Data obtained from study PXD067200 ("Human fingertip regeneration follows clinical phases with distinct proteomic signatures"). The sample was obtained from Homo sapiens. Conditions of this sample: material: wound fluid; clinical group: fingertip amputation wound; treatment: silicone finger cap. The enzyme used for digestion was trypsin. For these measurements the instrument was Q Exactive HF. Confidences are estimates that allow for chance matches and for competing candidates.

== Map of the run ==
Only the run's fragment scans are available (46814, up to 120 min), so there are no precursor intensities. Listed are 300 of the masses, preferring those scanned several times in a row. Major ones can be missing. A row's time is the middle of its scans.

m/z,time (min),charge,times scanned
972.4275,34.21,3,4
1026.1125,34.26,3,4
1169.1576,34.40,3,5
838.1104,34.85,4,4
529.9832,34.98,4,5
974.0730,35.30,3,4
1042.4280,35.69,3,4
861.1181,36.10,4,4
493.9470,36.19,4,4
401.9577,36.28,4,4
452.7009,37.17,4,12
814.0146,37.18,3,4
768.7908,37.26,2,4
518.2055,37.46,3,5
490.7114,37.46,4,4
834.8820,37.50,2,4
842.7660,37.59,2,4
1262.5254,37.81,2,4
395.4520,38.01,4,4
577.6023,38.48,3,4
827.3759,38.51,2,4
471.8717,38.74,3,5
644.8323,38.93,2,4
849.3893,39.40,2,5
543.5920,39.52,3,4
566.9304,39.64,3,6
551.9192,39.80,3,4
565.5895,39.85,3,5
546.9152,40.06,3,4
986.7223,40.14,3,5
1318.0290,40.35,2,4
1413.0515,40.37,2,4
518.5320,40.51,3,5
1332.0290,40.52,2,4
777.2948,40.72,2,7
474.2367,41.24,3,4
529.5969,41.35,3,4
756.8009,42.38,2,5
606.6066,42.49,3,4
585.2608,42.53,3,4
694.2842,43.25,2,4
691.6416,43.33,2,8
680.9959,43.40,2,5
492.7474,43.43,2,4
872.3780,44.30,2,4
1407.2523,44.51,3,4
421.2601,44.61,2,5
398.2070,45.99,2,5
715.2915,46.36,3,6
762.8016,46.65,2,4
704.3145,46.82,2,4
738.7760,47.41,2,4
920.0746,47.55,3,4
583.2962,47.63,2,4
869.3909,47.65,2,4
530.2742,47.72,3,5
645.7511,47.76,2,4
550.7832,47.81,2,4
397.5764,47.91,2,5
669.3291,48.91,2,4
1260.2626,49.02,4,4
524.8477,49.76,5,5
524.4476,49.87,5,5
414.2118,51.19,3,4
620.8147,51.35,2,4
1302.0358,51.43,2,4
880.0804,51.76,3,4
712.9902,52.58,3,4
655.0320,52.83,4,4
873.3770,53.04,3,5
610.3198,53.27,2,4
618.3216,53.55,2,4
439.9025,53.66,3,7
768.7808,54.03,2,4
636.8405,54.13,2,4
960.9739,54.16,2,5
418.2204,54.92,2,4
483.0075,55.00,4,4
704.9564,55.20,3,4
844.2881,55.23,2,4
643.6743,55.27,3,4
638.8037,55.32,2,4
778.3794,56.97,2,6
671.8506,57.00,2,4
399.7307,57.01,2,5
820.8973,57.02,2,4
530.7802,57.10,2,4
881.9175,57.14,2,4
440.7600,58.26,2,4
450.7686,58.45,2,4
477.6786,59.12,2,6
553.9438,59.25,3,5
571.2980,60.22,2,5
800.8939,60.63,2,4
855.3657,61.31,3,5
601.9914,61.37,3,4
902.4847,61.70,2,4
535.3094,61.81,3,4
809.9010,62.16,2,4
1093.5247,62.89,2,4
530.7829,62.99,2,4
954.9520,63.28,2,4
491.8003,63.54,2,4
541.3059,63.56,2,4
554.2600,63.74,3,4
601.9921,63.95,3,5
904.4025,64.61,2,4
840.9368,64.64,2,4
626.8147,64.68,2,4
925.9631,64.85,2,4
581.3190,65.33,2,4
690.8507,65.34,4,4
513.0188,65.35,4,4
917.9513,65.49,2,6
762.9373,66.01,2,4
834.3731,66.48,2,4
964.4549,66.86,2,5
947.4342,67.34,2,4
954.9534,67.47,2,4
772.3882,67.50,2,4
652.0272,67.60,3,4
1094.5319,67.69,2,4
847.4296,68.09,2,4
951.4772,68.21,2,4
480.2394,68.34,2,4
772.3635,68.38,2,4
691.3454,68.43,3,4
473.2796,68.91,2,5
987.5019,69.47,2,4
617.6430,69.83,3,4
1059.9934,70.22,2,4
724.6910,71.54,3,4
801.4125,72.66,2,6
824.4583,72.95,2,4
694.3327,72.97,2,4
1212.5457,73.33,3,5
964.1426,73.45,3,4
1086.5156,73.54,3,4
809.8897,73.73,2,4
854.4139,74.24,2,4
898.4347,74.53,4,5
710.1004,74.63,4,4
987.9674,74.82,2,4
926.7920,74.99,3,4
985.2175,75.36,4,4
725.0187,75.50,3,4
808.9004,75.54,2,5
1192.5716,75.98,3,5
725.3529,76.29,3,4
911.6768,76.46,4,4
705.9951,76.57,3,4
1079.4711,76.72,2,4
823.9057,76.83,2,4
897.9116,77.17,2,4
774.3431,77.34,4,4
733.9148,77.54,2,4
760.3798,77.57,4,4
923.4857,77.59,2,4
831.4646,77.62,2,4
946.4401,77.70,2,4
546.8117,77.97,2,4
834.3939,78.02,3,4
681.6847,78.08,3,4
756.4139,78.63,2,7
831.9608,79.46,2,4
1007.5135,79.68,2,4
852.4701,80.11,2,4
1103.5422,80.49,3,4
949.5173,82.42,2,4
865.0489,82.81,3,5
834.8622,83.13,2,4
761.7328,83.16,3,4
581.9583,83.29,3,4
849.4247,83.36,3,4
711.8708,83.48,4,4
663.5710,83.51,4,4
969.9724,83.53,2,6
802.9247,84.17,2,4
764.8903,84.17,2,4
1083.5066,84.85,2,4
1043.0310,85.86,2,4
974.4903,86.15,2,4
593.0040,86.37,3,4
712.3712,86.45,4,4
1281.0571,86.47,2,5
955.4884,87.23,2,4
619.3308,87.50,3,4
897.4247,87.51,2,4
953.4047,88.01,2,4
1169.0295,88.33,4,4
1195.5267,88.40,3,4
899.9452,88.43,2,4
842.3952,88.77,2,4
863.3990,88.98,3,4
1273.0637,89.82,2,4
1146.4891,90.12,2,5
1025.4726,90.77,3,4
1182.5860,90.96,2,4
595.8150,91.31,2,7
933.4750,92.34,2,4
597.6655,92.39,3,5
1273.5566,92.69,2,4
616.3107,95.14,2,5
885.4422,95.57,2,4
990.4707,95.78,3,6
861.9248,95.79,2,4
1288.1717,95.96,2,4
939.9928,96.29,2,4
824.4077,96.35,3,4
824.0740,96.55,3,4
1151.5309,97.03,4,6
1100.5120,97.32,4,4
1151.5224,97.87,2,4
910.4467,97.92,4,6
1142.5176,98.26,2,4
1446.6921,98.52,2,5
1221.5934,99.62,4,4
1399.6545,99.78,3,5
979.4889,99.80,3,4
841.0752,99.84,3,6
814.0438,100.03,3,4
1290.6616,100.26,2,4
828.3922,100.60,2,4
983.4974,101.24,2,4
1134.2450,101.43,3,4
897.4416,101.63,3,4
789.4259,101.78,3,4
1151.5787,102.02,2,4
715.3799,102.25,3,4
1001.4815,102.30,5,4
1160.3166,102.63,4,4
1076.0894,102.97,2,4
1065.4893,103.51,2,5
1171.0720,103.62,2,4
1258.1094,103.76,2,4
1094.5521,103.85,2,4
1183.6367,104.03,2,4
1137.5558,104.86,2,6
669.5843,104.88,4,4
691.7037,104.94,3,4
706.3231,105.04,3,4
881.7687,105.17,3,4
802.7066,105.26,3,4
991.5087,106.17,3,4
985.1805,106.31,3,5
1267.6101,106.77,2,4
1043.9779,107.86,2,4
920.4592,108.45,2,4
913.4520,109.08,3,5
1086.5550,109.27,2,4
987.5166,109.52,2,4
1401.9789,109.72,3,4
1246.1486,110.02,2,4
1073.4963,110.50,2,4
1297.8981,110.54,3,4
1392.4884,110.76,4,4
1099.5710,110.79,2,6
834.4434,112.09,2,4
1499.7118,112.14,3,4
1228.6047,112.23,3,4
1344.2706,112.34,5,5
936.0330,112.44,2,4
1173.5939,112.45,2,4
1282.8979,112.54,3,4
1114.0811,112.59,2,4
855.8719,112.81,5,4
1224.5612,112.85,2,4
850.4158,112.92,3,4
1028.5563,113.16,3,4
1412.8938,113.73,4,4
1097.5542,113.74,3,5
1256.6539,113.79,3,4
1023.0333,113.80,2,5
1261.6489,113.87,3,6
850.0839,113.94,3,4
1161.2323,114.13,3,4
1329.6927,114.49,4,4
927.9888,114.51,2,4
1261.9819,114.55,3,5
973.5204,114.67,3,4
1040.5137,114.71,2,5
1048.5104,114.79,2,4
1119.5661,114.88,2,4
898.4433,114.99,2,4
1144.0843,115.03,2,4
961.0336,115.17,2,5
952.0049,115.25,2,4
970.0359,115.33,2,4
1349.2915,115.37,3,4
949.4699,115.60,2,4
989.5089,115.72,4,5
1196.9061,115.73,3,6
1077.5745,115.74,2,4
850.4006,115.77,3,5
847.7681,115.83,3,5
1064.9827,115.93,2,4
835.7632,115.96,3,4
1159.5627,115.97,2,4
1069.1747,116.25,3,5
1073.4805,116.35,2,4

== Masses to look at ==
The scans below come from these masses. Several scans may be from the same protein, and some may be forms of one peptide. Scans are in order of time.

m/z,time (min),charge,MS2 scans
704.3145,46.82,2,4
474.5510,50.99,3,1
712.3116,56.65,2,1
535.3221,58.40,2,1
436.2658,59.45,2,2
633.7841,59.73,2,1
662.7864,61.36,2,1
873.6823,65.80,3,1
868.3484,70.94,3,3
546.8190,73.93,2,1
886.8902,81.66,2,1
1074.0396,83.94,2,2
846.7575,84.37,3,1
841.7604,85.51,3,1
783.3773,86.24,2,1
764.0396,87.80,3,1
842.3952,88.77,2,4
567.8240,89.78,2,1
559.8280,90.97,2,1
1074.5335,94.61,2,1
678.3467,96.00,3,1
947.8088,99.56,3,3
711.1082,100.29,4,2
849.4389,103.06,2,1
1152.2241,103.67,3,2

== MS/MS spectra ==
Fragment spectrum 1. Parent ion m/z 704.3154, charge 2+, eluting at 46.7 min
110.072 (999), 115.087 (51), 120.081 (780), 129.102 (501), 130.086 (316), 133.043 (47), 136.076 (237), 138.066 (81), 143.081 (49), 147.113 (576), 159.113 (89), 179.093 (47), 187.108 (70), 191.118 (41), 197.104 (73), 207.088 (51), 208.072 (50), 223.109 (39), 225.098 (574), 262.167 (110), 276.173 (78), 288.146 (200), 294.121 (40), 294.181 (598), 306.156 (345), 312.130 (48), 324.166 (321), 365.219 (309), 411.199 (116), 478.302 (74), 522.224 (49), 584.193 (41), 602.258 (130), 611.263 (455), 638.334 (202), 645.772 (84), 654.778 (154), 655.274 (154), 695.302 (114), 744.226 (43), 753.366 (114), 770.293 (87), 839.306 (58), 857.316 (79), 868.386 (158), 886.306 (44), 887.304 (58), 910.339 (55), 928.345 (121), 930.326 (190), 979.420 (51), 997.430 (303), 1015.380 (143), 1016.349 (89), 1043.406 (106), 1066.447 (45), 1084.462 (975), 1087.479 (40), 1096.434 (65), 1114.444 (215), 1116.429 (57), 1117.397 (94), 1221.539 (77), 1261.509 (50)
Matched peaks: {"147.113": "y1 +K", "294.181": "y2 +F", "365.219": "y3 +A", "478.302": "y4 +L", "638.334": "y5 +C(+57.02)", "753.366": "y6 +D", "868.386": "y7 +D", "997.430": "y8 +E", "1084.462": "y9 +S", "611.263": "y10²⁺ +H", "654.778": "y11²⁺ +S", "187.108": "b2 +VS", "324.166": "b3 +H", "411.199": "b4 +S", "655.274": "b6 +ED", "770.293": "b7 +D", "930.326": "b8 +C(+57.02)", "1043.406": "b9 +L", "1114.444": "b10 +A", "1261.509": "b11 +F", "129.102": "y1-H2O", "130.086": "y1-NH3", "276.173": "y2-H2O", "979.420": "y8-H2O", "1066.447": "y9-H2O", "602.258": "y10-H2O²⁺", "645.772": "y11-H2O²⁺", "306.156": "b3-H2O", "522.224": "b5-H2O", "1096.434": "b10-H2O", "159.113": "a2", "695.302": "prec-H2O²⁺", "197.104": "int SH-CO", "207.088": "int SH-H2O", "225.098": "int SH", "294.121": "int SHS-H2O", "312.130": "int SHS", "110.072": "immonium H", "120.081": "immonium F", "133.043": "immonium C(cam)"}
Top candidate: VSHSEDDC(+57.02)LAFK (confidence 99%)

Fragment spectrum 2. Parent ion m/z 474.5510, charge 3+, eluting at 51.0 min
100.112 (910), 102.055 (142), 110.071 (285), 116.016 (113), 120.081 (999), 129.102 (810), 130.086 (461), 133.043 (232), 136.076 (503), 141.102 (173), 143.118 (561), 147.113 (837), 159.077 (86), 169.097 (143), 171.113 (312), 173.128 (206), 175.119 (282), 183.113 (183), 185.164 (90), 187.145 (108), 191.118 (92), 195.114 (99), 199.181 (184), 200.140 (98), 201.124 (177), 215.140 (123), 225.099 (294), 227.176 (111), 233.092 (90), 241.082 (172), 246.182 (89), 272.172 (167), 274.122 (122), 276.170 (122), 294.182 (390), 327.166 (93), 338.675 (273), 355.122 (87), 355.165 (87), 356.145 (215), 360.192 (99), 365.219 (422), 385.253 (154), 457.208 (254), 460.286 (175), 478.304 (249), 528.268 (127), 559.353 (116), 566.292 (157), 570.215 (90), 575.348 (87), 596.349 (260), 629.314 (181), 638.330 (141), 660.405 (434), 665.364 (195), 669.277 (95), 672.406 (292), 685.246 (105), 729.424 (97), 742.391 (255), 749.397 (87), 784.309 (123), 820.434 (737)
Compared with scan 1, this peptide measures about 14.01 Da heavier. The peaks in common include that scan's y1, y2, y3, y4 and y5. Shifted by that mass: that scan's b6 to 669.277, b7 to 784.309.
Matched peaks: {"147.113": "y1 +K", "294.182": "y2 +F", "365.219": "y3 +A", "183.113": "y3²⁺", "478.304": "y4 +L", "638.330": "y5 +C(+57.02)", "669.277": "b6", "784.309": "b7 +D", "129.102": "y1-H2O", "130.086": "y1-NH3", "276.170": "y2-H2O", "169.097": "b2-H2O", "110.071": "immonium H", "120.081": "immonium F", "133.043": "immonium C(cam)"}
Top candidate: VSHSE(+14.02)DDC(+57.02)LAFK (confidence 55%); or VSHSED(+14.02)DC(+57.02)LAFK (confidence 25%); or VSHSEDD(+14.02)C(+57.02)LAFK (confidence 5%)
Localization is not certain.

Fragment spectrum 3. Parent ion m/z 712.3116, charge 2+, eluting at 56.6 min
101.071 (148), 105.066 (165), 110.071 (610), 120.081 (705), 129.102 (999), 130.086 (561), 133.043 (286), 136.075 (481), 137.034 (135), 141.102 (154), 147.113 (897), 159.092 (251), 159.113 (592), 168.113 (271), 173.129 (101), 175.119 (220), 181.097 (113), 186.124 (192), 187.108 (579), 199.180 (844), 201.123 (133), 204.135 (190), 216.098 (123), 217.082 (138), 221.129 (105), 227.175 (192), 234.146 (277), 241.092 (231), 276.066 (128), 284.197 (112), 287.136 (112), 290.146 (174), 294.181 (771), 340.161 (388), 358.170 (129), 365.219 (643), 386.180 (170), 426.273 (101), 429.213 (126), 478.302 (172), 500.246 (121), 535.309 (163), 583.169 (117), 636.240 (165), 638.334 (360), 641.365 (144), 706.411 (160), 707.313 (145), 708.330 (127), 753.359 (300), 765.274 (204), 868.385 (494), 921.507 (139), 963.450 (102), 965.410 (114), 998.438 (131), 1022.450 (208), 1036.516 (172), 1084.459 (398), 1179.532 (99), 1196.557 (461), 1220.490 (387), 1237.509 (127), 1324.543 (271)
Against scan 1, the neutral mass is about 15.99 Da heavier. Recurring here: that scan's y1, y2, y3, y4, y5, y6, y7 and y9. Shifted by that mass: that scan's b3 to 340.161.
Matched peaks: {"147.113": "y1 +K", "294.181": "y2 +F", "365.219": "y3 +A", "478.302": "y4 +L", "638.334": "y5 +C(+57.02)", "753.359": "y6 +D", "868.385": "y7 +D", "1084.459": "y9 +SE", "1237.509": "y10 +H(+15.99)", "1324.543": "y11 +S", "187.108": "b2 +VS", "340.161": "b3 +H(+15.99)", "129.102": "y1-H2O", "130.086": "y1-NH3", "1220.490": "y10-NH3", "159.113": "a2", "217.082": "int SE", "241.092": "int SH(+15.99)", "276.066": "int DC(+57.02)", "110.071": "immonium H", "120.081": "immonium F", "133.043": "immonium C(cam)"}
Top candidate: VSH(+15.99)SEDDC(+57.02)LAFK (confidence 90%)

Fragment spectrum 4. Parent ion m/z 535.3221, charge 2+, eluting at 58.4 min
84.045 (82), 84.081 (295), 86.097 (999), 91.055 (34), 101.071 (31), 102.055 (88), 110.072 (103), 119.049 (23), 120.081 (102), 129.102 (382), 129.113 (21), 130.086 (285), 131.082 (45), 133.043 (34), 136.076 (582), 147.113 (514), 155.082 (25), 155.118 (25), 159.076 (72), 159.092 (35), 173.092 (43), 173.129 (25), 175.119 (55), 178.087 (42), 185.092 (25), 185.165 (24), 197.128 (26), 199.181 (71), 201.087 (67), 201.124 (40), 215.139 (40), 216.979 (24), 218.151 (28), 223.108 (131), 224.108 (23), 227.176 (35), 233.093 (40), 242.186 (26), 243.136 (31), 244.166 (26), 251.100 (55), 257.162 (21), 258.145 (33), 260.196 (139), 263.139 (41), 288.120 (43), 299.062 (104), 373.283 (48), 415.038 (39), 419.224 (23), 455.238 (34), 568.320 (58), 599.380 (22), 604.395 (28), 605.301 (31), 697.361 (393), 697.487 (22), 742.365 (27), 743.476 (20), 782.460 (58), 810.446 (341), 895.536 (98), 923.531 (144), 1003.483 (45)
Matched peaks: {"147.113": "y1 +K", "260.196": "y2 +I", "373.283": "y3 +L", "743.476": "y7", "455.238": "b4", "568.320": "b5 +L", "697.361": "b6 +E", "810.446": "b7 +L", "923.531": "b8 +I", "129.102": "y1-H2O", "130.086": "y1-NH3", "242.186": "y2-H2O", "895.536": "a8", "199.181": "int LI-CO", "215.139": "int LE-CO", "227.176": "int LI", "243.136": "int LE", "84.045": "immonium E-H2O", "84.081": "immonium K-NH3", "86.097": "immonium L/I", "101.071": "immonium Q", "102.055": "immonium E", "129.113": "immonium R"}
Top candidate: (+42.01)-RQGALELIK (confidence 55%)

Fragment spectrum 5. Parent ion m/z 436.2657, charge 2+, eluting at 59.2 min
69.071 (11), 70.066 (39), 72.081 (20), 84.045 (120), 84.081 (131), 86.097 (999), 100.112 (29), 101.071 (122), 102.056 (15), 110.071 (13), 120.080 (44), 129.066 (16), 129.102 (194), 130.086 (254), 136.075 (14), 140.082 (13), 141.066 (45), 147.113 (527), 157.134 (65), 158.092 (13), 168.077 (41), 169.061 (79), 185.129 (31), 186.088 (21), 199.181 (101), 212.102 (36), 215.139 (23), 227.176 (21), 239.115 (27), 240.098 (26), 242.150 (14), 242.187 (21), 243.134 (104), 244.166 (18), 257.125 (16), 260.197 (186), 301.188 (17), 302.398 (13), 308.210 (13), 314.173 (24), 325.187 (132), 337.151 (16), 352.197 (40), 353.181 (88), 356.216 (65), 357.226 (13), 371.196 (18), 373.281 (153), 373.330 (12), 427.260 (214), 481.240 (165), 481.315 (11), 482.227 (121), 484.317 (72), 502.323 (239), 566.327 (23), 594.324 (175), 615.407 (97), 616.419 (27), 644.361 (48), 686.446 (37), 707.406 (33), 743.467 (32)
Matched peaks: {"147.113": "y1 +K", "260.197": "y2 +I", "373.281": "y3 +L", "502.323": "y4 +E", "615.407": "y5 +L", "308.210": "y5²⁺", "686.446": "y6 +A", "743.467": "y7 +G", "186.088": "b2 +QG", "257.125": "b3 +A", "129.102": "y1-H2O", "130.086": "y1-NH3", "242.187": "y2-H2O", "484.317": "y4-H2O", "168.077": "b2-H2O", "169.061": "b2-NH3", "239.115": "b3-H2O", "240.098": "b3-NH3", "352.197": "b4-H2O", "353.181": "b4-NH3", "481.240": "b5-H2O", "482.227": "b5-NH3", "594.324": "b6-H2O", "707.406": "b7-H2O", "101.071": "a1", "158.092": "a2", "427.260": "prec-H2O²⁺", "129.066": "int GA", "157.134": "int AL-CO", "185.129": "int AL", "199.181": "int LI-CO", "215.139": "int LE-CO", "227.176": "int LI", "242.150": "int GAL", "243.134": "int LE", "314.173": "int ALE", "356.216": "int LEL", "371.196": "int GALE", "84.045": "immonium E-H2O", "84.081": "immonium K-NH3", "86.097": "immonium L/I", "102.056": "immonium E"}
Top candidate: QGALELIK (confidence 99%)

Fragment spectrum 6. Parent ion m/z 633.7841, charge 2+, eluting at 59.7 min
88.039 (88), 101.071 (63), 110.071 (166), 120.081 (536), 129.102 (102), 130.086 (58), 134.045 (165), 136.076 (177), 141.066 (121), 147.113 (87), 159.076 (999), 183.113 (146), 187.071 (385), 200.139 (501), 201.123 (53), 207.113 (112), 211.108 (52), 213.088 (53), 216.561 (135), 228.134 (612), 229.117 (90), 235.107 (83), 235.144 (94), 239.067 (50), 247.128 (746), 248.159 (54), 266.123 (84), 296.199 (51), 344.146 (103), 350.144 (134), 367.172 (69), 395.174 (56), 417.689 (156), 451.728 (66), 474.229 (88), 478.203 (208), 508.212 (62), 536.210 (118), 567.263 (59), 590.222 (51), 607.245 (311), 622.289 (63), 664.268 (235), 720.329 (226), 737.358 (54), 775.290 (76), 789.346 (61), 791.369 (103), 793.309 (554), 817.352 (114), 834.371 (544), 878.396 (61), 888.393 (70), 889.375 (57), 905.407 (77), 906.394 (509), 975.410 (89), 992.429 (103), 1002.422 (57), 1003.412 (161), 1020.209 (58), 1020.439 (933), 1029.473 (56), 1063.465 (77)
Matched peaks: {"134.045": "y1 +D", "247.128": "y2 +L", "187.071": "b2 +DA", "536.210": "b5 +PDH", "664.268": "b6 +Q", "793.309": "b7 +E", "906.394": "b8 +L", "1020.439": "b9 +N", "567.263": "b10²⁺ +L", "229.117": "y2-H2O", "344.146": "y3-NH3", "1063.465": "y9-NH3", "889.375": "b8-NH3", "1002.422": "b9-H2O", "1003.412": "b9-NH3", "88.039": "a1", "159.076": "a2", "508.212": "a5", "878.396": "a8", "200.139": "int LN-CO", "213.088": "int PD", "228.134": "int LN", "266.123": "int HQ", "350.144": "int PDH", "478.203": "int PDHQ", "607.245": "int PDHQE", "720.329": "int PDHQEL", "101.071": "immonium Q", "110.071": "immonium H"}
Top candidate: DAPDHQELNLD (confidence 99%)

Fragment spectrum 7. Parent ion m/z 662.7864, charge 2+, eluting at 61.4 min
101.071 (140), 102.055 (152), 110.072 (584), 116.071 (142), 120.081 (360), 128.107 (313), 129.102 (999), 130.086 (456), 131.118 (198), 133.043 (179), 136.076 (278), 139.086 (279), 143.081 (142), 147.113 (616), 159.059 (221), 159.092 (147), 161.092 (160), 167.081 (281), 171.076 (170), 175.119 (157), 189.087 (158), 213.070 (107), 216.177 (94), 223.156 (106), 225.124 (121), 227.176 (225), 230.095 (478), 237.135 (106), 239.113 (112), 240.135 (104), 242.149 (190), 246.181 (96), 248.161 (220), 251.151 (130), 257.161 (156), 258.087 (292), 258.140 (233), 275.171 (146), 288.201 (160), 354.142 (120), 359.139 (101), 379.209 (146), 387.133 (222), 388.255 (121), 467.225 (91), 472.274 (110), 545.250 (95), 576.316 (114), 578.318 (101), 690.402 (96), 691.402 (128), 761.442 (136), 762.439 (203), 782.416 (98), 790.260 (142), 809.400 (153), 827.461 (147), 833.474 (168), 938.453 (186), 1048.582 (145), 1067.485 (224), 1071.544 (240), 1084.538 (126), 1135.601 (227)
Matched peaks: {"147.113": "y1 +K", "275.171": "y2 +Q", "388.255": "y3 +I", "809.400": "y6 +NC(+57.02)F", "938.453": "y7 +E", "1067.485": "y8 +E", "258.087": "b2 +(+26.02)-C(+57.02)A", "387.133": "b3 +E", "790.260": "b6 +ENC(+57.02)", "129.102": "y1-H2O", "130.086": "y1-NH3", "257.161": "y2-H2O", "258.140": "y2-NH3", "159.059": "a1", "230.095": "a2", "359.139": "a3", "101.071": "immonium Q", "102.055": "immonium E", "120.081": "immonium F", "133.043": "immonium C(cam)"}
Top candidate: (+26.02)-C(+57.02)AEENC(+57.02)FIQK (confidence 90%)

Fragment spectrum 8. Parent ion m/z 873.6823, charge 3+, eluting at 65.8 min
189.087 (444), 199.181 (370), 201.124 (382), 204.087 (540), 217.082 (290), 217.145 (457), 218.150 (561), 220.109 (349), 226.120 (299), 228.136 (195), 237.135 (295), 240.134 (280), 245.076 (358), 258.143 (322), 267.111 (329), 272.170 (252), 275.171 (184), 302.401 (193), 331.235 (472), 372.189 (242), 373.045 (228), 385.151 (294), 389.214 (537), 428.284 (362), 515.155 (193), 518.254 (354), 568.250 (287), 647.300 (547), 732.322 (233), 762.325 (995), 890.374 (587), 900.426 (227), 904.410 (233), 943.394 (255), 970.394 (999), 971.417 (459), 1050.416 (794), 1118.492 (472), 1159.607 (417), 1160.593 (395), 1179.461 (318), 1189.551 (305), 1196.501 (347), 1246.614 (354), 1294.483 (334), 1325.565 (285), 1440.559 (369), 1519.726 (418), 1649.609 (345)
Matched peaks: {"275.171": "y2 +QK", "389.214": "y3 +N", "518.254": "y4 +E", "647.300": "y5 +E", "762.325": "y6 +D", "890.374": "y7 +Q", "1050.416": "y8 +C(+57.02)", "1179.461": "y9 +E", "1294.483": "y10 +D", "1649.609": "y13 +PEE", "217.082": "b2 +DT", "970.394": "b7", "1196.501": "b9 +PE", "1440.559": "b11 +ED", "258.143": "y2-NH3", "372.189": "y3-NH3", "385.151": "b3-H2O", "189.087": "a2", "245.076": "int ED", "267.111": "int EH", "568.250": "int VEHW(+15.99)"}
Top candidate: DTWVEHW(+15.99)PEEDEC(+57.02)QDEENQK (confidence 50%); or DTWVEH(+15.99)WPEEDEC(+57.02)QDEENQK (confidence 20%)
Localization is not certain.

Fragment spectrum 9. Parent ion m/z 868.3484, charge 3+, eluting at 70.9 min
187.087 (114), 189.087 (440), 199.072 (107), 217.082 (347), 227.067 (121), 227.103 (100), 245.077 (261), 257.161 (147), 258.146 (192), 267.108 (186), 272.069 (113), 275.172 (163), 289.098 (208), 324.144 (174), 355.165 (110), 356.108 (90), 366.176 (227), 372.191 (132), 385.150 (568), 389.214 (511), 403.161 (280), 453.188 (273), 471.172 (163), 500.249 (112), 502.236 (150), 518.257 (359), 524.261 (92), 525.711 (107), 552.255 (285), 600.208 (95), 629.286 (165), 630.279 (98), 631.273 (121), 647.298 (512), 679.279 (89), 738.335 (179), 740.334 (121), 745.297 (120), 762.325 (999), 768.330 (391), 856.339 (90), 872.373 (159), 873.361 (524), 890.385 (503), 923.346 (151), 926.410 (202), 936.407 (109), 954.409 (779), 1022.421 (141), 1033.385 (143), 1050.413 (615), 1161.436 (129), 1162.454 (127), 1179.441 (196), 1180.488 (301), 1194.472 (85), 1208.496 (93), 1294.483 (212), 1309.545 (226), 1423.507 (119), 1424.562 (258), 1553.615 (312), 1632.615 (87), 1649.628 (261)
Matched peaks: {"275.172": "y2 +QK", "389.214": "y3 +N", "518.257": "y4 +E", "647.298": "y5 +E", "762.325": "y6 +D", "890.385": "y7 +Q", "1050.413": "y8 +C(+57.02)", "525.711": "y8²⁺", "1294.483": "y10 +DE", "1649.628": "y13 +PEE", "217.082": "b2 +DT", "403.161": "b3 +W", "631.273": "b5 +VE", "768.330": "b6 +H", "954.409": "b7 +W", "1309.545": "b10 +PEE", "1424.562": "b11 +D", "1553.615": "b12 +E", "257.161": "y2-H2O", "258.146": "y2-NH3", "372.191": "y3-NH3", "500.249": "y4-H2O", "629.286": "y5-H2O", "745.297": "y6-NH3", "872.373": "y7-H2O", "873.361": "y7-NH3", "1033.385": "y8-NH3", "1161.436": "y9-H2O", "199.072": "b2-H2O", "385.150": "b3-H2O", "936.407": "b7-H2O", "189.087": "a2", "740.334": "a6", "926.410": "a7", "227.067": "int ED-H2O", "227.103": "int PE", "245.077": "int ED", "267.108": "int EH", "289.098": "int C(+57.02)Q", "324.144": "int HW", "366.176": "int VEH", "453.188": "int EHW", "471.172": "int PEED", "552.255": "int WVEH"}
Top candidate: DTWVEHWPEEDEC(+57.02)QDEENQK (confidence 99%)

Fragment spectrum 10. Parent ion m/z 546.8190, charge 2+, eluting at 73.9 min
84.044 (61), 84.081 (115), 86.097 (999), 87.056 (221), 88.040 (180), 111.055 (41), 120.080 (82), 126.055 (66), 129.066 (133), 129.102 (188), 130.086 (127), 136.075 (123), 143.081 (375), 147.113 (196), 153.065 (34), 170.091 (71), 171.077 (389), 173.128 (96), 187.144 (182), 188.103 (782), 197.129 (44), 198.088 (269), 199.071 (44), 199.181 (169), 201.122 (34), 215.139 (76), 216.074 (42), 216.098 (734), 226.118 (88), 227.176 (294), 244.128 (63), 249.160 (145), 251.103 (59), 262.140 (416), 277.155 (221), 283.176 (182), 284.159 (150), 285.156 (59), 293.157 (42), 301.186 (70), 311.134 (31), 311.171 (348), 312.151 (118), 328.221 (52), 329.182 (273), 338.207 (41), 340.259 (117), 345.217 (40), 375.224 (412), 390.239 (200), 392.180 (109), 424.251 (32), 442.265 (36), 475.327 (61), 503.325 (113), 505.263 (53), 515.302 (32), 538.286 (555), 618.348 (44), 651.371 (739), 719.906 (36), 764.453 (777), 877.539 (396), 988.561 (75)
Matched peaks: {"147.113": "y1 +K", "262.140": "y2 +D", "375.224": "y3 +L", "538.286": "y4 +Y", "651.371": "y5 +I", "764.453": "y6 +I", "877.539": "y7 +L", "216.098": "b2 +NT", "329.182": "b3 +L", "442.265": "b4 +I", "129.102": "y1-H2O", "130.086": "y1-NH3", "244.128": "y2-H2O", "198.088": "b2-H2O", "199.071": "b2-NH3", "311.171": "b3-H2O", "312.151": "b3-NH3", "424.251": "b4-H2O", "87.056": "a1", "188.103": "a2", "301.186": "a3", "187.144": "int TL-CO", "197.129": "int TL-H2O", "199.181": "int LI-CO", "215.139": "int TL", "227.176": "int LI", "249.160": "int IY-CO", "277.155": "int IY", "328.221": "int TLI", "340.259": "int LII", "390.239": "int IIY", "392.180": "int YLD", "503.325": "int LIIY", "505.263": "int IYLD", "84.081": "immonium K-NH3", "86.097": "immonium L/I", "88.040": "immonium D", "136.075": "immonium Y"}
Top candidate: NTLIIYLDK (confidence 99%)

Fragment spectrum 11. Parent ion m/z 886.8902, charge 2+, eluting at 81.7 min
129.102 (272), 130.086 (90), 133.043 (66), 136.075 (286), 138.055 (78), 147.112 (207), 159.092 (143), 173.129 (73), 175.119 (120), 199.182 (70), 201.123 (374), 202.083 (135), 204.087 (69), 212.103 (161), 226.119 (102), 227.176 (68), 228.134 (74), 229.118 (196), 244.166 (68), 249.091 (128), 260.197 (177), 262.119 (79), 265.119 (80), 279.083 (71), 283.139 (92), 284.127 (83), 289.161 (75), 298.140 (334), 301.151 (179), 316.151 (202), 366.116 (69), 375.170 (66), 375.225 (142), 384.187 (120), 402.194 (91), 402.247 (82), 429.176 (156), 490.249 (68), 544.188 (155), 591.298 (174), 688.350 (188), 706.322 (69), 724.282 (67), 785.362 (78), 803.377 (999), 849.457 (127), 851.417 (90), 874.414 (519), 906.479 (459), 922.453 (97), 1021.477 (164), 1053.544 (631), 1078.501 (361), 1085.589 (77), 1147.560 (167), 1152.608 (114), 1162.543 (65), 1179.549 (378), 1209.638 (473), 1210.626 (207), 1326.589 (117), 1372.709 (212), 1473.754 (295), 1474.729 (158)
Matched peaks: {"147.112": "y1 +K", "260.197": "y2 +L", "375.225": "y3 +D", "490.249": "y4 +D", "591.298": "y5 +T", "706.322": "y6 +D", "803.377": "y7 +P", "874.414": "y8 +A", "1021.477": "y9 +F", "1078.501": "y10 +G", "1179.549": "y11 +T", "1326.589": "y12 +M(+15.99)", "229.118": "b2 +DI", "316.151": "b3 +S", "129.102": "y1-H2O", "130.086": "y1-NH3", "785.362": "y7-H2O", "298.140": "b3-H2O", "429.176": "b4-H2O", "201.123": "a2", "249.091": "int M(+15.99)T", "279.083": "int MM(+15.99)", "366.116": "int SMM(+15.99)", "544.188": "int PDTDD"}
Top candidate: DISMM(+15.99)TGFAPDTDDLK (confidence 99%)

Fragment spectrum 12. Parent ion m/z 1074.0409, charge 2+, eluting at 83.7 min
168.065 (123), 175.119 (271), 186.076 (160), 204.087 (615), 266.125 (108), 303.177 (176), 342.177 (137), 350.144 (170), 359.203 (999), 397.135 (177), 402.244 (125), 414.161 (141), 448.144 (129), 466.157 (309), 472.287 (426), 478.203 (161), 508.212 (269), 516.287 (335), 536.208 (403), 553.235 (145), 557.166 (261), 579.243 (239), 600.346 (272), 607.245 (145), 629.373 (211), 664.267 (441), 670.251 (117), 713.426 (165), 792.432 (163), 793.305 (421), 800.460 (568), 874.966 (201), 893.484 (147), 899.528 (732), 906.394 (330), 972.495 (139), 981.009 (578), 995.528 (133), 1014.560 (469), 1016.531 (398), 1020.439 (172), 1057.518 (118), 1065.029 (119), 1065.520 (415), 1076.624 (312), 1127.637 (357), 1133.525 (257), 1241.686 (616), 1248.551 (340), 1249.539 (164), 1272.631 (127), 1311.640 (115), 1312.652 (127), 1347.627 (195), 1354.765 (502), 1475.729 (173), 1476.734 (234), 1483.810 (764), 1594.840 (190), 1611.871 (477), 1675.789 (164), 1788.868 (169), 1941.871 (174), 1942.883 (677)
Compared with scan 6, this peptide measures about 880.51 Da heavier. Recurring here: that scan's b5, b6, b7, b8 and b9. Moved by the same mass: scan 6's y1 to 1014.560 (y9 here), y2 to 1127.637 (y10 here).
Matched peaks: {"175.119": "y1 +R", "359.203": "y3 +PS", "472.287": "y4 +L", "600.346": "y5 +Q", "713.426": "y6 +L", "800.460": "y7 +S", "899.528": "y8 +V", "1014.560": "y9 +D", "1127.637": "y10 +L", "1241.686": "y11 +N", "1354.765": "y12 +L", "1483.810": "y13 +E", "1611.871": "y14 +Q", "874.966": "y15²⁺ +H", "981.009": "y17²⁺ +PD", "1016.531": "y18²⁺ +A", "536.208": "b5", "664.267": "b6 +Q", "793.305": "b7 +E", "906.394": "b8 +L", "1020.439": "b9 +N", "1133.525": "b10 +L", "1248.551": "b11 +D", "1347.627": "b12 +V", "1675.789": "b15 +SLQ", "1788.868": "b16 +L", "342.177": "y3-NH3", "1594.840": "y14-NH3", "972.495": "y17-NH3²⁺", "508.212": "a5", "1065.029": "prec-H2O²⁺", "1065.520": "prec-NH3²⁺", "266.125": "int HQ", "350.144": "int PDH", "478.203": "int PDHQ", "607.245": "int PDHQE"}
Top candidate: DAPDHQELNLDVSLQLPSR (confidence 99%)

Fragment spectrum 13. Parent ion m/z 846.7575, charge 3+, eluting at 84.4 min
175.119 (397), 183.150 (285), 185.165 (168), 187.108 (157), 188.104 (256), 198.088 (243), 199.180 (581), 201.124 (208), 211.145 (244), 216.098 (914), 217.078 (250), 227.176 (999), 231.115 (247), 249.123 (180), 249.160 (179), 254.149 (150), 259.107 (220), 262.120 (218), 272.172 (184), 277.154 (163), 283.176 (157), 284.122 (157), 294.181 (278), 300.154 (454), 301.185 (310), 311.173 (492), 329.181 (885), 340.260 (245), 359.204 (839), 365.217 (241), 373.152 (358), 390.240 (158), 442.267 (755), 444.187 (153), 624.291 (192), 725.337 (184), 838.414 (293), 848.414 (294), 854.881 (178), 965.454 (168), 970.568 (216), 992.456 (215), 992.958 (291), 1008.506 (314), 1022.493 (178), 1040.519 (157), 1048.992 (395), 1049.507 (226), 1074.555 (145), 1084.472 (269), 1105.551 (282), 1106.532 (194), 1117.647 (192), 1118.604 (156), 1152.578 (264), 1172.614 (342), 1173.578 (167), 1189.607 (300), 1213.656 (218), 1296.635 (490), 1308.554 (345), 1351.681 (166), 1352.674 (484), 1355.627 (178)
Matched peaks: {"294.181": "y2 +FK", "365.217": "y3 +A", "1084.472": "y9", "1308.554": "y11 +SH", "992.456": "y16²⁺", "1048.992": "y17²⁺ +I", "1105.551": "y18²⁺ +I", "216.098": "b2 +NT", "329.181": "b3 +L", "442.267": "b4 +I", "277.154": "y2-NH3", "198.088": "b2-H2O", "311.173": "b3-H2O", "188.104": "a2", "301.185": "a3", "340.260": "int LII", "390.240": "int IIY", "992.958": "y16²⁺ iso1"}
Top candidate: NTLIIYLDK(+57.02)VSHSEDDC(+57.02)LAFK (confidence 30%); or NTLIIYLD(+57.02)KVSHSEDDC(+57.02)LAFK (confidence 10%)
Localization is not certain.

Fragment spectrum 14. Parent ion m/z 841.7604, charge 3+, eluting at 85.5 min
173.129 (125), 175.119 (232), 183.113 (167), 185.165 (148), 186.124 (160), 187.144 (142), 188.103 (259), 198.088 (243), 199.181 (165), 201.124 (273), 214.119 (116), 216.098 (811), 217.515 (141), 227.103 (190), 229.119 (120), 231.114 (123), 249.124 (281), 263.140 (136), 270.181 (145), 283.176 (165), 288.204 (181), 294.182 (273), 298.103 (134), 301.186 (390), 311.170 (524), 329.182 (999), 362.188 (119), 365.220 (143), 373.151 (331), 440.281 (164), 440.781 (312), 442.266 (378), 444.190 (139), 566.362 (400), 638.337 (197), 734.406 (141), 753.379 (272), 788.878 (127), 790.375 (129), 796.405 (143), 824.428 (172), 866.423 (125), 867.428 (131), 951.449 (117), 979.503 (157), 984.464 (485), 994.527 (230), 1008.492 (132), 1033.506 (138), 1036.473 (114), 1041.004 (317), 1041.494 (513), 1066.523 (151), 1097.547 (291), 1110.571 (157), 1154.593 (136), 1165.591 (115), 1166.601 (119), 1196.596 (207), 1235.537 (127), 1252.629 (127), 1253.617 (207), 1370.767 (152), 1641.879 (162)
Matched peaks: {"294.182": "y2 +FK", "365.220": "y3 +A", "183.113": "y3²⁺", "638.337": "y5 +C(+57.02)L", "1154.593": "y19²⁺", "216.098": "b2 +NT", "329.182": "b3 +L", "442.266": "b4 +I", "1196.596": "y20-NH3²⁺", "198.088": "b2-H2O", "311.170": "b3-H2O", "188.103": "a2", "301.186": "a3"}
Top candidate: NTLIIYLDK(+42.05)VSHSEDDC(+57.02)LAFK (confidence 30%)

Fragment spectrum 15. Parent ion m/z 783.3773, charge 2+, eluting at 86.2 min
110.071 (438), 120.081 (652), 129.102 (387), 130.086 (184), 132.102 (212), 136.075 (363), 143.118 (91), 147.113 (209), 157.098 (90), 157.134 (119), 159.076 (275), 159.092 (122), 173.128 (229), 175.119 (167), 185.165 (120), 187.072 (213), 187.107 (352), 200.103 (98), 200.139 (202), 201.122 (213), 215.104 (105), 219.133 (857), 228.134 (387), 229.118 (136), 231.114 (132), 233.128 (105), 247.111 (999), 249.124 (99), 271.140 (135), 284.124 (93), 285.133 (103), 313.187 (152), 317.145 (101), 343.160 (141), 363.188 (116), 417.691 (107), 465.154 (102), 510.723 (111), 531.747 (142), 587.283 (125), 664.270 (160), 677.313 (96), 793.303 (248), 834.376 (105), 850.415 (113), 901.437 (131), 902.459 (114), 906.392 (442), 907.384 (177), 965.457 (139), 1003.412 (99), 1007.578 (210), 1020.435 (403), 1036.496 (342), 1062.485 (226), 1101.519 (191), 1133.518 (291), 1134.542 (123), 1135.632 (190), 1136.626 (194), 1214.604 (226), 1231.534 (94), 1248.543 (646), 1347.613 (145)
Relative to scan 6, this peptide measures about 299.19 Da heavier. Recurring here: scan 6's b2, b6, b7, b8 and b9.
Matched peaks: {"132.102": "y1 +L", "219.133": "y2 +S", "187.072": "b2 +DA", "284.124": "b3 +P", "664.270": "b6 +DHQ", "793.303": "b7 +E", "906.392": "b8 +L", "1020.435": "b9 +N", "510.723": "b9²⁺", "1133.518": "b10 +L", "1248.543": "b11 +D", "1347.613": "b12 +V", "201.122": "y2-H2O", "1003.412": "b9-NH3", "159.076": "a2", "343.160": "int NLD", "110.071": "immonium H"}
Top candidate: DAPDHQELNLDVSL (confidence 99%)

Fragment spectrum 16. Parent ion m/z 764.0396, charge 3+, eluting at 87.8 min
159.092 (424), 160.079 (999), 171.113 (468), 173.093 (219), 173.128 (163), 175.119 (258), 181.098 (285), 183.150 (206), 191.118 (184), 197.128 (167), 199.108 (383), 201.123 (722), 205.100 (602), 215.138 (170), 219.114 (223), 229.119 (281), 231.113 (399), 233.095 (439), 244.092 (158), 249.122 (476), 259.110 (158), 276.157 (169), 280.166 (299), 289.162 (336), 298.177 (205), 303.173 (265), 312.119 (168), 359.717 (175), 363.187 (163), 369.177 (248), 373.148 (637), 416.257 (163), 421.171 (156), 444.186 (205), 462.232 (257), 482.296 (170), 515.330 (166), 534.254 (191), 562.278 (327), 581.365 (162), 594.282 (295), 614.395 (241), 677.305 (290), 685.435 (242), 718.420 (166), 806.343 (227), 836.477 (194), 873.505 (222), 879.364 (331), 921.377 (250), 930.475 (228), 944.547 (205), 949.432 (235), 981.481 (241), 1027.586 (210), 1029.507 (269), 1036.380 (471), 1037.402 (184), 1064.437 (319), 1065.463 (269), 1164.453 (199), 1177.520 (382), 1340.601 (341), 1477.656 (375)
Matched peaks: {"276.157": "y2 +EK", "462.232": "y3 +W", "949.432": "y7", "1064.437": "y8 +D", "1177.520": "y9 +L", "1340.601": "y10 +Y", "1477.656": "y11 +H", "930.475": "y15²⁺", "1029.507": "y17²⁺ +PT", "233.095": "b2 +MT", "205.100": "a2", "280.166": "int PTV-H2O", "298.177": "int PTV", "444.186": "int EQW", "482.296": "int PTVIA", "581.365": "int PTVIAV", "159.092": "immonium W"}
Top candidate: MTPTVIAVHYLDETEQWEK (confidence 99%)

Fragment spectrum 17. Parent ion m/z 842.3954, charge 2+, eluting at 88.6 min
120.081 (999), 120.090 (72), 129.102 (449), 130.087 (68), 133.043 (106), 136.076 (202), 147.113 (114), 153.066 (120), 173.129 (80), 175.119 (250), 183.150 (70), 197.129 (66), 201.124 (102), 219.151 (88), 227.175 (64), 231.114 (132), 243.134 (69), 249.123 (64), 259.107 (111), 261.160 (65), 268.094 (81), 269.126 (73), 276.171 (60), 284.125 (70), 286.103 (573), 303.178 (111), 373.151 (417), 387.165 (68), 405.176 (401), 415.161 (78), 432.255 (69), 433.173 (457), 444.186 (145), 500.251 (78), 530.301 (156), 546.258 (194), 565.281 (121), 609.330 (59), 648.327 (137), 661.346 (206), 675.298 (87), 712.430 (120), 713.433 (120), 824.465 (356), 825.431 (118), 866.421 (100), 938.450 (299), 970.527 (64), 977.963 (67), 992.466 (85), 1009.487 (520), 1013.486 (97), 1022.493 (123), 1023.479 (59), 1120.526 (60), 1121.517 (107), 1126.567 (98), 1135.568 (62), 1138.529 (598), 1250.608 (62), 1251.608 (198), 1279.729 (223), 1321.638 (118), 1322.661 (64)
Matched peaks: {"175.119": "y1 +R", "303.178": "y2 +Q", "530.301": "y4 +NL", "661.346": "y5 +M", "938.450": "y7 +NY", "1009.487": "y8 +A", "1138.529": "y9 +E", "1251.608": "y10 +L", "286.103": "b3 +(+42.01)-AGD", "433.173": "b4 +F", "546.258": "b5 +L", "675.298": "b6 +E", "992.466": "y8-NH3", "1120.526": "y9-H2O", "1121.517": "y9-NH3", "153.066": "b2-H2O", "268.094": "b3-H2O", "415.161": "b4-H2O", "405.176": "a4", "243.134": "int LE", "261.160": "int FL", "120.081": "immonium F", "136.076": "immonium Y"}
Top candidate: (+42.01)-AGDFLEANYMNLQR (confidence 80%)

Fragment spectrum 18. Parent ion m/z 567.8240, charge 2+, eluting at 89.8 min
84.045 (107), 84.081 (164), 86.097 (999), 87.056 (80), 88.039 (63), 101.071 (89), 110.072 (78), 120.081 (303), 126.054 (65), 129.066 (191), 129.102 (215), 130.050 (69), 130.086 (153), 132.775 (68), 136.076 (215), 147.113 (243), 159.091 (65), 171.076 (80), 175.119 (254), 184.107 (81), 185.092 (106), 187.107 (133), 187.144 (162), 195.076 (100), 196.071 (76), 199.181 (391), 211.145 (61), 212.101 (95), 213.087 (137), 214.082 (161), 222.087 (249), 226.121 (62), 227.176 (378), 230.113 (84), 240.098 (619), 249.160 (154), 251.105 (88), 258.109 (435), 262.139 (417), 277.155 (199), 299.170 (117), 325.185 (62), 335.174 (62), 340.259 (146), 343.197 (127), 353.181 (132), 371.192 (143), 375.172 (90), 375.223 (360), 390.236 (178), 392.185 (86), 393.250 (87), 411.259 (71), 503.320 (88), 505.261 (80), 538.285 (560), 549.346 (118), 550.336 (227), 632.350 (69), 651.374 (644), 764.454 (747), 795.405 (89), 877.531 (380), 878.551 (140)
Relative to scan 10, the neutral mass is about 42.01 Da heavier. Shared peaks include scan 10's y1, y2, y3, y4, y5, y6 and y7. Moved by the same mass: that scan's b2 to 258.109, b3 to 371.192.
Matched peaks: {"147.113": "y1 +K", "262.139": "y2 +D", "375.223": "y3 +L", "538.285": "y4 +Y", "651.374": "y5 +I", "764.454": "y6 +I", "877.531": "y7 +L", "258.109": "b2 +(+42.01)-NT", "371.192": "b3 +L", "129.102": "y1-H2O", "130.086": "y1-NH3", "240.098": "b2-H2O", "353.181": "b3-H2O", "129.066": "a1", "230.113": "a2", "343.197": "a3", "199.181": "int LI-CO", "227.176": "int LI", "249.160": "int IY-CO", "277.155": "int IY", "340.259": "int LII", "390.236": "int IIY", "503.320": "int LIIY", "84.081": "immonium K-NH3", "86.097": "immonium L/I", "87.056": "immonium N", "88.039": "immonium D", "136.076": "immonium Y"}
Top candidate: (+42.01)-NTLIIYLDK (confidence 85%)

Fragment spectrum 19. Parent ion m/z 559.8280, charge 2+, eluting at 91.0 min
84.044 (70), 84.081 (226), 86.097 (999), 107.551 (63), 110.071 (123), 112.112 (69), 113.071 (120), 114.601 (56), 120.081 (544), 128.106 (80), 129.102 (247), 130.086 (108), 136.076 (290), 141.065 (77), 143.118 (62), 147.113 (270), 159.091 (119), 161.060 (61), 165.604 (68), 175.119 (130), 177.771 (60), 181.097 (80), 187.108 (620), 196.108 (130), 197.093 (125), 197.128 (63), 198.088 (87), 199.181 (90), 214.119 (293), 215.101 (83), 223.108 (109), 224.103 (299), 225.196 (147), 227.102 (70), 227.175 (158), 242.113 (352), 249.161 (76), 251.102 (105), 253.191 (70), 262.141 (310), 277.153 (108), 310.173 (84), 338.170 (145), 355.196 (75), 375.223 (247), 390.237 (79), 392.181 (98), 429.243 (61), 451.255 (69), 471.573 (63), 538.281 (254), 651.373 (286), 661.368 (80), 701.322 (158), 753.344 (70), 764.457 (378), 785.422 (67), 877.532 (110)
Relative to scan 10, the neutral mass is about 26.02 Da heavier. Shared peaks include scan 10's y1, y2, y3, y4, y5, y6 and y7. Moved by the same mass: that scan's b2 to 242.113, b3 to 355.196.
Matched peaks: {"147.113": "y1 +K", "262.141": "y2 +D", "375.223": "y3 +L", "538.281": "y4 +Y", "651.373": "y5 +I", "764.457": "y6 +I", "877.532": "y7 +L", "141.065": "b1 +(+26.02)-N", "242.113": "b2 +T", "355.196": "b3 +L", "129.102": "y1-H2O", "130.086": "y1-NH3", "224.103": "b2-H2O", "338.170": "b3-NH3", "451.255": "b4-NH3", "113.071": "a1", "214.119": "a2", "199.181": "int LI-CO", "227.175": "int LI", "249.161": "int IY-CO", "277.153": "int IY", "390.237": "int IIY", "392.181": "int YLD", "84.081": "immonium K-NH3", "86.097": "immonium L/I", "136.076": "immonium Y"}
Top candidate: (+26.02)-NTLIIYLDK (confidence 75%)

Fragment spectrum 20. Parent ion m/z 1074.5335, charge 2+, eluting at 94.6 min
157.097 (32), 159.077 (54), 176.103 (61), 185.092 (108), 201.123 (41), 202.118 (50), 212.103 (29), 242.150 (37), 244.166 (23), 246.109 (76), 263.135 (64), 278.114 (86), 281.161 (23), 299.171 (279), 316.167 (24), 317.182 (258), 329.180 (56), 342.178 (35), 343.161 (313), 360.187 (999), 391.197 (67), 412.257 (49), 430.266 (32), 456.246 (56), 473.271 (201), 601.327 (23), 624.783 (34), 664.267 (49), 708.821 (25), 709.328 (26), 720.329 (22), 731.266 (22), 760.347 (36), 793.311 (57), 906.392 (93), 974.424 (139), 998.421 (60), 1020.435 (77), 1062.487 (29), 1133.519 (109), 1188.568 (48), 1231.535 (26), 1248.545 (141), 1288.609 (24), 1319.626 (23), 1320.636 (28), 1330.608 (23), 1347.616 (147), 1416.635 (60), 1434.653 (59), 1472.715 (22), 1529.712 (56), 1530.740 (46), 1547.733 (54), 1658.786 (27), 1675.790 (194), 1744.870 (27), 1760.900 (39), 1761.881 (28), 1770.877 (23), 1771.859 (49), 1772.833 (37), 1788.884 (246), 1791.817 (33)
Relative to scan 12, this peptide measures about 0.99 Da heavier. Recurring here: that scan's b7, b8, b9, b10, b11, b12, b15 and b16. Moved by the same mass: that scan's y1 to 176.103, y3 to 360.187, y4 to 473.271, y5 to 601.327.
Matched peaks: {"176.103": "y1 +R(+0.98)", "263.135": "y2 +S", "360.187": "y3 +P", "473.271": "y4 +L", "601.327": "y5 +Q", "664.267": "b6", "793.311": "b7 +E", "906.392": "b8 +L", "1020.435": "b9 +N", "1133.519": "b10 +L", "1248.545": "b11 +D", "624.783": "b11²⁺", "1347.616": "b12 +V", "1434.653": "b13 +S", "1547.733": "b14 +L", "1675.790": "b15 +Q", "1788.884": "b16 +L", "246.109": "y2-NH3", "342.178": "y3-H2O", "343.161": "y3-NH3", "456.246": "y4-NH3", "1416.635": "b13-H2O", "708.821": "b13-H2O²⁺", "1529.712": "b14-H2O", "1770.877": "b16-H2O", "1771.859": "b16-NH3", "159.077": "a2", "1319.626": "a12", "157.097": "int PS-CO", "185.092": "int PS", "201.123": "int SL", "242.150": "int LQ", "329.180": "int SLQ", "720.329": "int PDHQEL", "709.328": "b13-H2O²⁺ iso1", "1320.636": "a12 iso1"}
Top candidate: DAPDHQELNLDVSLQLPSR(+0.98) (confidence 90%)

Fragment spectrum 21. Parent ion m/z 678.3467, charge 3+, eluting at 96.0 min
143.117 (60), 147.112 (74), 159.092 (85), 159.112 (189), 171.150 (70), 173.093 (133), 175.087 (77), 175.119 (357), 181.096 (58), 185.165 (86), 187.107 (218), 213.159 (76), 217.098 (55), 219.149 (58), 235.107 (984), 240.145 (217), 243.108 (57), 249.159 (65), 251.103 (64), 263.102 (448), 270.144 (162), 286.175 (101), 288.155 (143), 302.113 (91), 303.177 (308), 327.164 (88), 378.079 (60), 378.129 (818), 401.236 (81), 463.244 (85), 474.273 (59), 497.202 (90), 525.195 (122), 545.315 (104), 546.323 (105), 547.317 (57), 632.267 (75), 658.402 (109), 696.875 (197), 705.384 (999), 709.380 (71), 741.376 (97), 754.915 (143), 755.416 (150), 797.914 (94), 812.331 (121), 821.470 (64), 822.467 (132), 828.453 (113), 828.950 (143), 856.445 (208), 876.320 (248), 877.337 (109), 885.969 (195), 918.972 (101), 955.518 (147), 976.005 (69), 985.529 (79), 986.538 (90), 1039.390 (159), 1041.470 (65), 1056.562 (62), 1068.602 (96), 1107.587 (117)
Matched peaks: {"175.119": "y1 +R", "303.177": "y2 +Q", "705.384": "y11²⁺", "754.915": "y12²⁺ +V", "828.453": "y13²⁺ +F", "885.969": "y14²⁺ +D", "263.102": "b2 +DF", "378.129": "b3 +D", "525.195": "b4 +F", "696.875": "y11-NH3²⁺", "235.107": "a2", "497.202": "a4", "159.092": "immonium W", "755.416": "y12²⁺ iso1", "828.950": "y13²⁺ iso1"}
Top candidate: DFDFVPPVVRW(+15.99)LNEQR (confidence 25%); or DFDFVP(+15.99)PVVRWLNEQR (confidence 5%); or DFDFVPP(+15.99)VVRWLNEQR (confidence 5%)
Localization is not certain.

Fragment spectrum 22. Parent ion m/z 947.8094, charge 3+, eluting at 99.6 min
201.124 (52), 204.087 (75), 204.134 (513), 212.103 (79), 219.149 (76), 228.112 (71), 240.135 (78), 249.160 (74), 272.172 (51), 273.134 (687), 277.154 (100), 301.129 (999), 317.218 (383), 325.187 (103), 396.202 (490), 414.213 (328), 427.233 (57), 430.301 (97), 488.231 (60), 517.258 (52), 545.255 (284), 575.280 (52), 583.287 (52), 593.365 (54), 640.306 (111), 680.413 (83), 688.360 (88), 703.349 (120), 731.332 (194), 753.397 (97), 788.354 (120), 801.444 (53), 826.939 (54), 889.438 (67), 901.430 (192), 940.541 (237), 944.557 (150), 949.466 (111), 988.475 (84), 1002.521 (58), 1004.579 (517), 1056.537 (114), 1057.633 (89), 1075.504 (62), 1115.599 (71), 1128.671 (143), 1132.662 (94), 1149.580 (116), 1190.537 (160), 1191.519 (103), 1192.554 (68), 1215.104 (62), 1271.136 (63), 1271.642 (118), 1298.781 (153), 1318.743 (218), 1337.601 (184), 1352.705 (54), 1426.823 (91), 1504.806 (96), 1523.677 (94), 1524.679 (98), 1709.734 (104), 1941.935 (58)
Matched peaks: {"204.134": "y2 +GK", "317.218": "y3 +I", "430.301": "y4 +I", "593.365": "y5 +Y", "1004.579": "y9", "1132.662": "y10 +K", "1318.743": "y12 +GE", "1504.806": "y13 +W", "1271.136": "y22²⁺", "301.129": "b2 +HY", "414.213": "b3 +L", "545.255": "b4 +M", "273.134": "b4²⁺", "731.332": "b5 +W", "788.354": "b6 +G", "901.430": "b7 +L", "988.475": "b8 +S", "1075.504": "b9 +S", "1190.537": "b10 +D", "1337.601": "b11 +F", "1523.677": "b12 +W", "1709.734": "b14 +GE", "396.202": "b3-H2O", "517.258": "a4", "201.124": "int LS", "212.103": "int PN", "249.160": "int YL-CO", "277.154": "int YL", "325.187": "int PNL", "488.231": "int LMWG", "575.280": "int PNLSY", "1271.642": "y22²⁺ iso1", "1524.679": "b12 iso1"}
Top candidate: HYLMWGLSSDFWGEKPNLSYIIGK (confidence 99%)

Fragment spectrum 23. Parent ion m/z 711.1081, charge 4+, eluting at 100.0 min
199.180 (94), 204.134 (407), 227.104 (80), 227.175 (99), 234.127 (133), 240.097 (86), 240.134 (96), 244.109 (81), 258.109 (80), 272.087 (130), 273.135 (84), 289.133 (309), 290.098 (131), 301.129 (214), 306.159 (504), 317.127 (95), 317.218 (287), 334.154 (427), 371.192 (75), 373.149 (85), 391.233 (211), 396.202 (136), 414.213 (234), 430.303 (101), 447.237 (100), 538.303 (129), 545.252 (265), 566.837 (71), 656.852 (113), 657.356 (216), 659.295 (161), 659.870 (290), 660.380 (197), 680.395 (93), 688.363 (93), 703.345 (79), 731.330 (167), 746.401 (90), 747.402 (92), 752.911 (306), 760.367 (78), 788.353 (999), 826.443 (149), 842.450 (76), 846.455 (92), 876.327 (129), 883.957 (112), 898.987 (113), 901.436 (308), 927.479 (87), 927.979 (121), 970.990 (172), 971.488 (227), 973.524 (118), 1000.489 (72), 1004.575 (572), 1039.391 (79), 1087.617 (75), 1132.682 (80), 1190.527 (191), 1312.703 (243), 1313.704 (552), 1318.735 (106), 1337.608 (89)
Same neutral mass as scan 22, at another charge and at about the same time. Recurring here: that scan's b6, b7, b10, y2, y3, y4, y9 and y12.
Matched peaks: {"204.134": "y2 +GK", "317.218": "y3 +I", "430.303": "y4 +I", "680.395": "y6 +SY", "1004.575": "y9 +PNL", "566.837": "y10²⁺ +K", "1318.735": "y12 +GE", "659.870": "y12²⁺", "752.911": "y13²⁺ +W", "826.443": "y14²⁺ +F", "883.957": "y15²⁺ +D", "927.479": "y16²⁺ +S", "970.990": "y17²⁺ +S", "301.129": "b2 +HY", "414.213": "b3 +L", "545.252": "b4 +M", "731.330": "b5 +W", "788.353": "b6 +G", "901.436": "b7 +L", "1190.527": "b10 +SSD", "396.202": "b3-H2O", "199.180": "int II-CO", "227.175": "int II", "244.109": "int WG", "272.087": "int SSD-H2O", "290.098": "int SSD", "373.149": "int WGE", "688.363": "int PNLSYI", "927.979": "y16²⁺ iso1", "971.488": "y17²⁺ iso1"}
Top candidate: HYLMWGLSSDFWGEKPNLSYIIGK (confidence 99%)
Probable second peptide in the scan: WFLLEQPEIQVAHFPFK, charge 3, m/z 710.38; its peaks: b2 334.154, y3 391.233, b3 447.237, y4 538.303, y6 746.401, y8 973.524, y11 1312.703

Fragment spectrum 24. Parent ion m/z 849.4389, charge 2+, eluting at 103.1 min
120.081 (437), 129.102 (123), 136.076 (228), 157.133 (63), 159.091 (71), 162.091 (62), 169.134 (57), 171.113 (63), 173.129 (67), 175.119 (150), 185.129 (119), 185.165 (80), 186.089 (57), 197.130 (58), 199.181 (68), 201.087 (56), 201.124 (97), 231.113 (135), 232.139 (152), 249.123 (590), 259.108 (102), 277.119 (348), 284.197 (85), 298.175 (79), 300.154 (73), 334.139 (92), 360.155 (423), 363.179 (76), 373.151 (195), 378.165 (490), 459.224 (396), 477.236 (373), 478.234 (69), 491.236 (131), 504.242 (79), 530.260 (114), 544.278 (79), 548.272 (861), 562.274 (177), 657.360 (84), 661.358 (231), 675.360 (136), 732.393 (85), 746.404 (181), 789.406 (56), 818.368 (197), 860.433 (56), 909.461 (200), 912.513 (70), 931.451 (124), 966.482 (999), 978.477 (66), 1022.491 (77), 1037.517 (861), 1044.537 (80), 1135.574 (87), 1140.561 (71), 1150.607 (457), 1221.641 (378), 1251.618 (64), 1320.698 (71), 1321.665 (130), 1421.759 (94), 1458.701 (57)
Matched peaks: {"175.119": "y1 +R", "232.139": "y2 +G", "363.179": "y3 +M", "491.236": "y4 +Q", "562.274": "y5 +A", "675.360": "y6 +L", "746.404": "y7 +A", "909.461": "y8 +Y", "966.482": "y9 +G", "1037.517": "y10 +A", "1150.607": "y11 +I", "1221.641": "y12 +A", "1320.698": "y13 +V", "1421.759": "y14 +T", "277.119": "b2 +(+26.02)-SY", "378.165": "b3 +T", "477.236": "b4 +V", "548.272": "b5 +A", "661.358": "b6 +I", "732.393": "b7 +A", "789.406": "b8 +G", "259.108": "b2-H2O", "360.155": "b3-H2O", "459.224": "b4-H2O", "530.260": "b5-H2O", "249.123": "a2", "157.133": "int AI-CO", "171.113": "int VA", "173.129": "int TV-CO", "185.129": "int AI", "201.124": "int TV", "284.197": "int VAI", "136.076": "immonium Y"}
Top candidate: (+26.02)-SYTVAIAGYALAQMGR (confidence 90%)

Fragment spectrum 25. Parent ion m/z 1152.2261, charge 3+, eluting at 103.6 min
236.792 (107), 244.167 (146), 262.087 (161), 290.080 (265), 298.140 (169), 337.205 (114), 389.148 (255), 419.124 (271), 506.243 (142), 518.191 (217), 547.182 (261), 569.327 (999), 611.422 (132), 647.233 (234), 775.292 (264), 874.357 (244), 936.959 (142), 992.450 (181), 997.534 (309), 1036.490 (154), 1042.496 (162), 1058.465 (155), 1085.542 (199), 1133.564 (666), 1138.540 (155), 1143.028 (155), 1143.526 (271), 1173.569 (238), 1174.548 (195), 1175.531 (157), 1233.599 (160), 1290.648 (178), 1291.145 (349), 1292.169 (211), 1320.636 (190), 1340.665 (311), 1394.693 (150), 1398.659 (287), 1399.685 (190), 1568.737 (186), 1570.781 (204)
Matched peaks: {"1138.540": "y9", "1398.659": "y11 +FL", "1085.542": "y19²⁺", "1291.145": "y23²⁺", "1340.665": "y24²⁺ +V", "389.148": "b3 +DIC(+57.02)", "518.191": "b4 +E", "647.233": "b5 +E", "775.292": "b6 +Q", "874.357": "b7 +V", "992.450": "y8-NH3", "1233.599": "y10-H2O", "419.124": "int C(+57.02)EE", "547.182": "int C(+57.02)EEQ"}
Top candidate: DIC(+57.02)EEQVNSLPGSITK(+42.05)AGDFLEANYMNLQR (confidence 35%)

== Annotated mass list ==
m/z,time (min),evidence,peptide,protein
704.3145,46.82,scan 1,VSHSEDDC(+57.02)LAFK,C3
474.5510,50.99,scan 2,VSHSE(+14.02)DDC(+57.02)LAFK (site uncertain),C3
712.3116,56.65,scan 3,VSH(+15.99)SEDDC(+57.02)LAFK,C3
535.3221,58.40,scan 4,(+42.01)-RQGALELIK (uncertain),"C3, if the peptide is right"
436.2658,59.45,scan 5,QGALELIK,C3
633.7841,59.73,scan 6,DAPDHQELNLD,C3
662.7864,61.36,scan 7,(+26.02)-C(+57.02)AEENC(+57.02)FIQK,C3
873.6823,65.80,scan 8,DTWVEHW(+15.99)PEEDEC(+57.02)QDEENQK (only a guess),"C3, if the peptide is right"
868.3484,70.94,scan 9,DTWVEHWPEEDEC(+57.02)QDEENQK,C3
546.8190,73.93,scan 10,NTLIIYLDK,C3
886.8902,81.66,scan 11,DISMM(+15.99)TGFAPDTDDLK,C3
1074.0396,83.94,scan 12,DAPDHQELNLDVSLQLPSR,C3
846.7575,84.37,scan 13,NTLIIYLDK(+57.02)VSHSEDDC(+57.02)LAFK (only a guess),"C3, if the peptide is right"
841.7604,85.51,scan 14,NTLIIYLDK(+42.05)VSHSEDDC(+57.02)LAFK (only a guess),"C3, if the peptide is right"
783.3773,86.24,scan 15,DAPDHQELNLDVSL,C3
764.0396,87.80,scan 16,MTPTVIAVHYLDETEQWEK,C3
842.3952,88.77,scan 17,(+42.01)-AGDFLEANYMNLQR (uncertain),"C3, if the peptide is right"
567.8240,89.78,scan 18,(+42.01)-NTLIIYLDK,C3
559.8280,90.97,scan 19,(+26.02)-NTLIIYLDK (uncertain),"C3, if the peptide is right"
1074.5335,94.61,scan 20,DAPDHQELNLDVSLQLPSR(+0.98),C3
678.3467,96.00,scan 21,DFDFVPPVVRW(+15.99)LNEQR (only a guess),"C3, if the peptide is right"
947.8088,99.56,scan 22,HYLMWGLSSDFWGEKPNLSYIIGK,C3
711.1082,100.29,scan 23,HYLMWGLSSDFWGEKPNLSYIIGK,C3
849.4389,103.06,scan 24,(+26.02)-SYTVAIAGYALAQMGR,C3
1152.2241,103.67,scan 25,DIC(+57.02)EEQVNSLPGSITK(+42.05)AGDFLEANYMNLQR (only a guess),"C3, if the peptide is right"

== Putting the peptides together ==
- Scans 1, 2, 3, 5, 6, 7, 9, 10, 11, 12, 15, 16, 18, 20, 22, 23 and 24: 12 peptides of Complement C3 (C3, P01024). These scans cover residues 1018-1036, 1043-1050, 1186-1201, 1285-1303, 1404-1419, 1442-1462, 1513-1522 and 1601-1644 of its 1663 residues. Scans 4, 8, 13, 14, 17, 19, 21 and 25 may belong here too.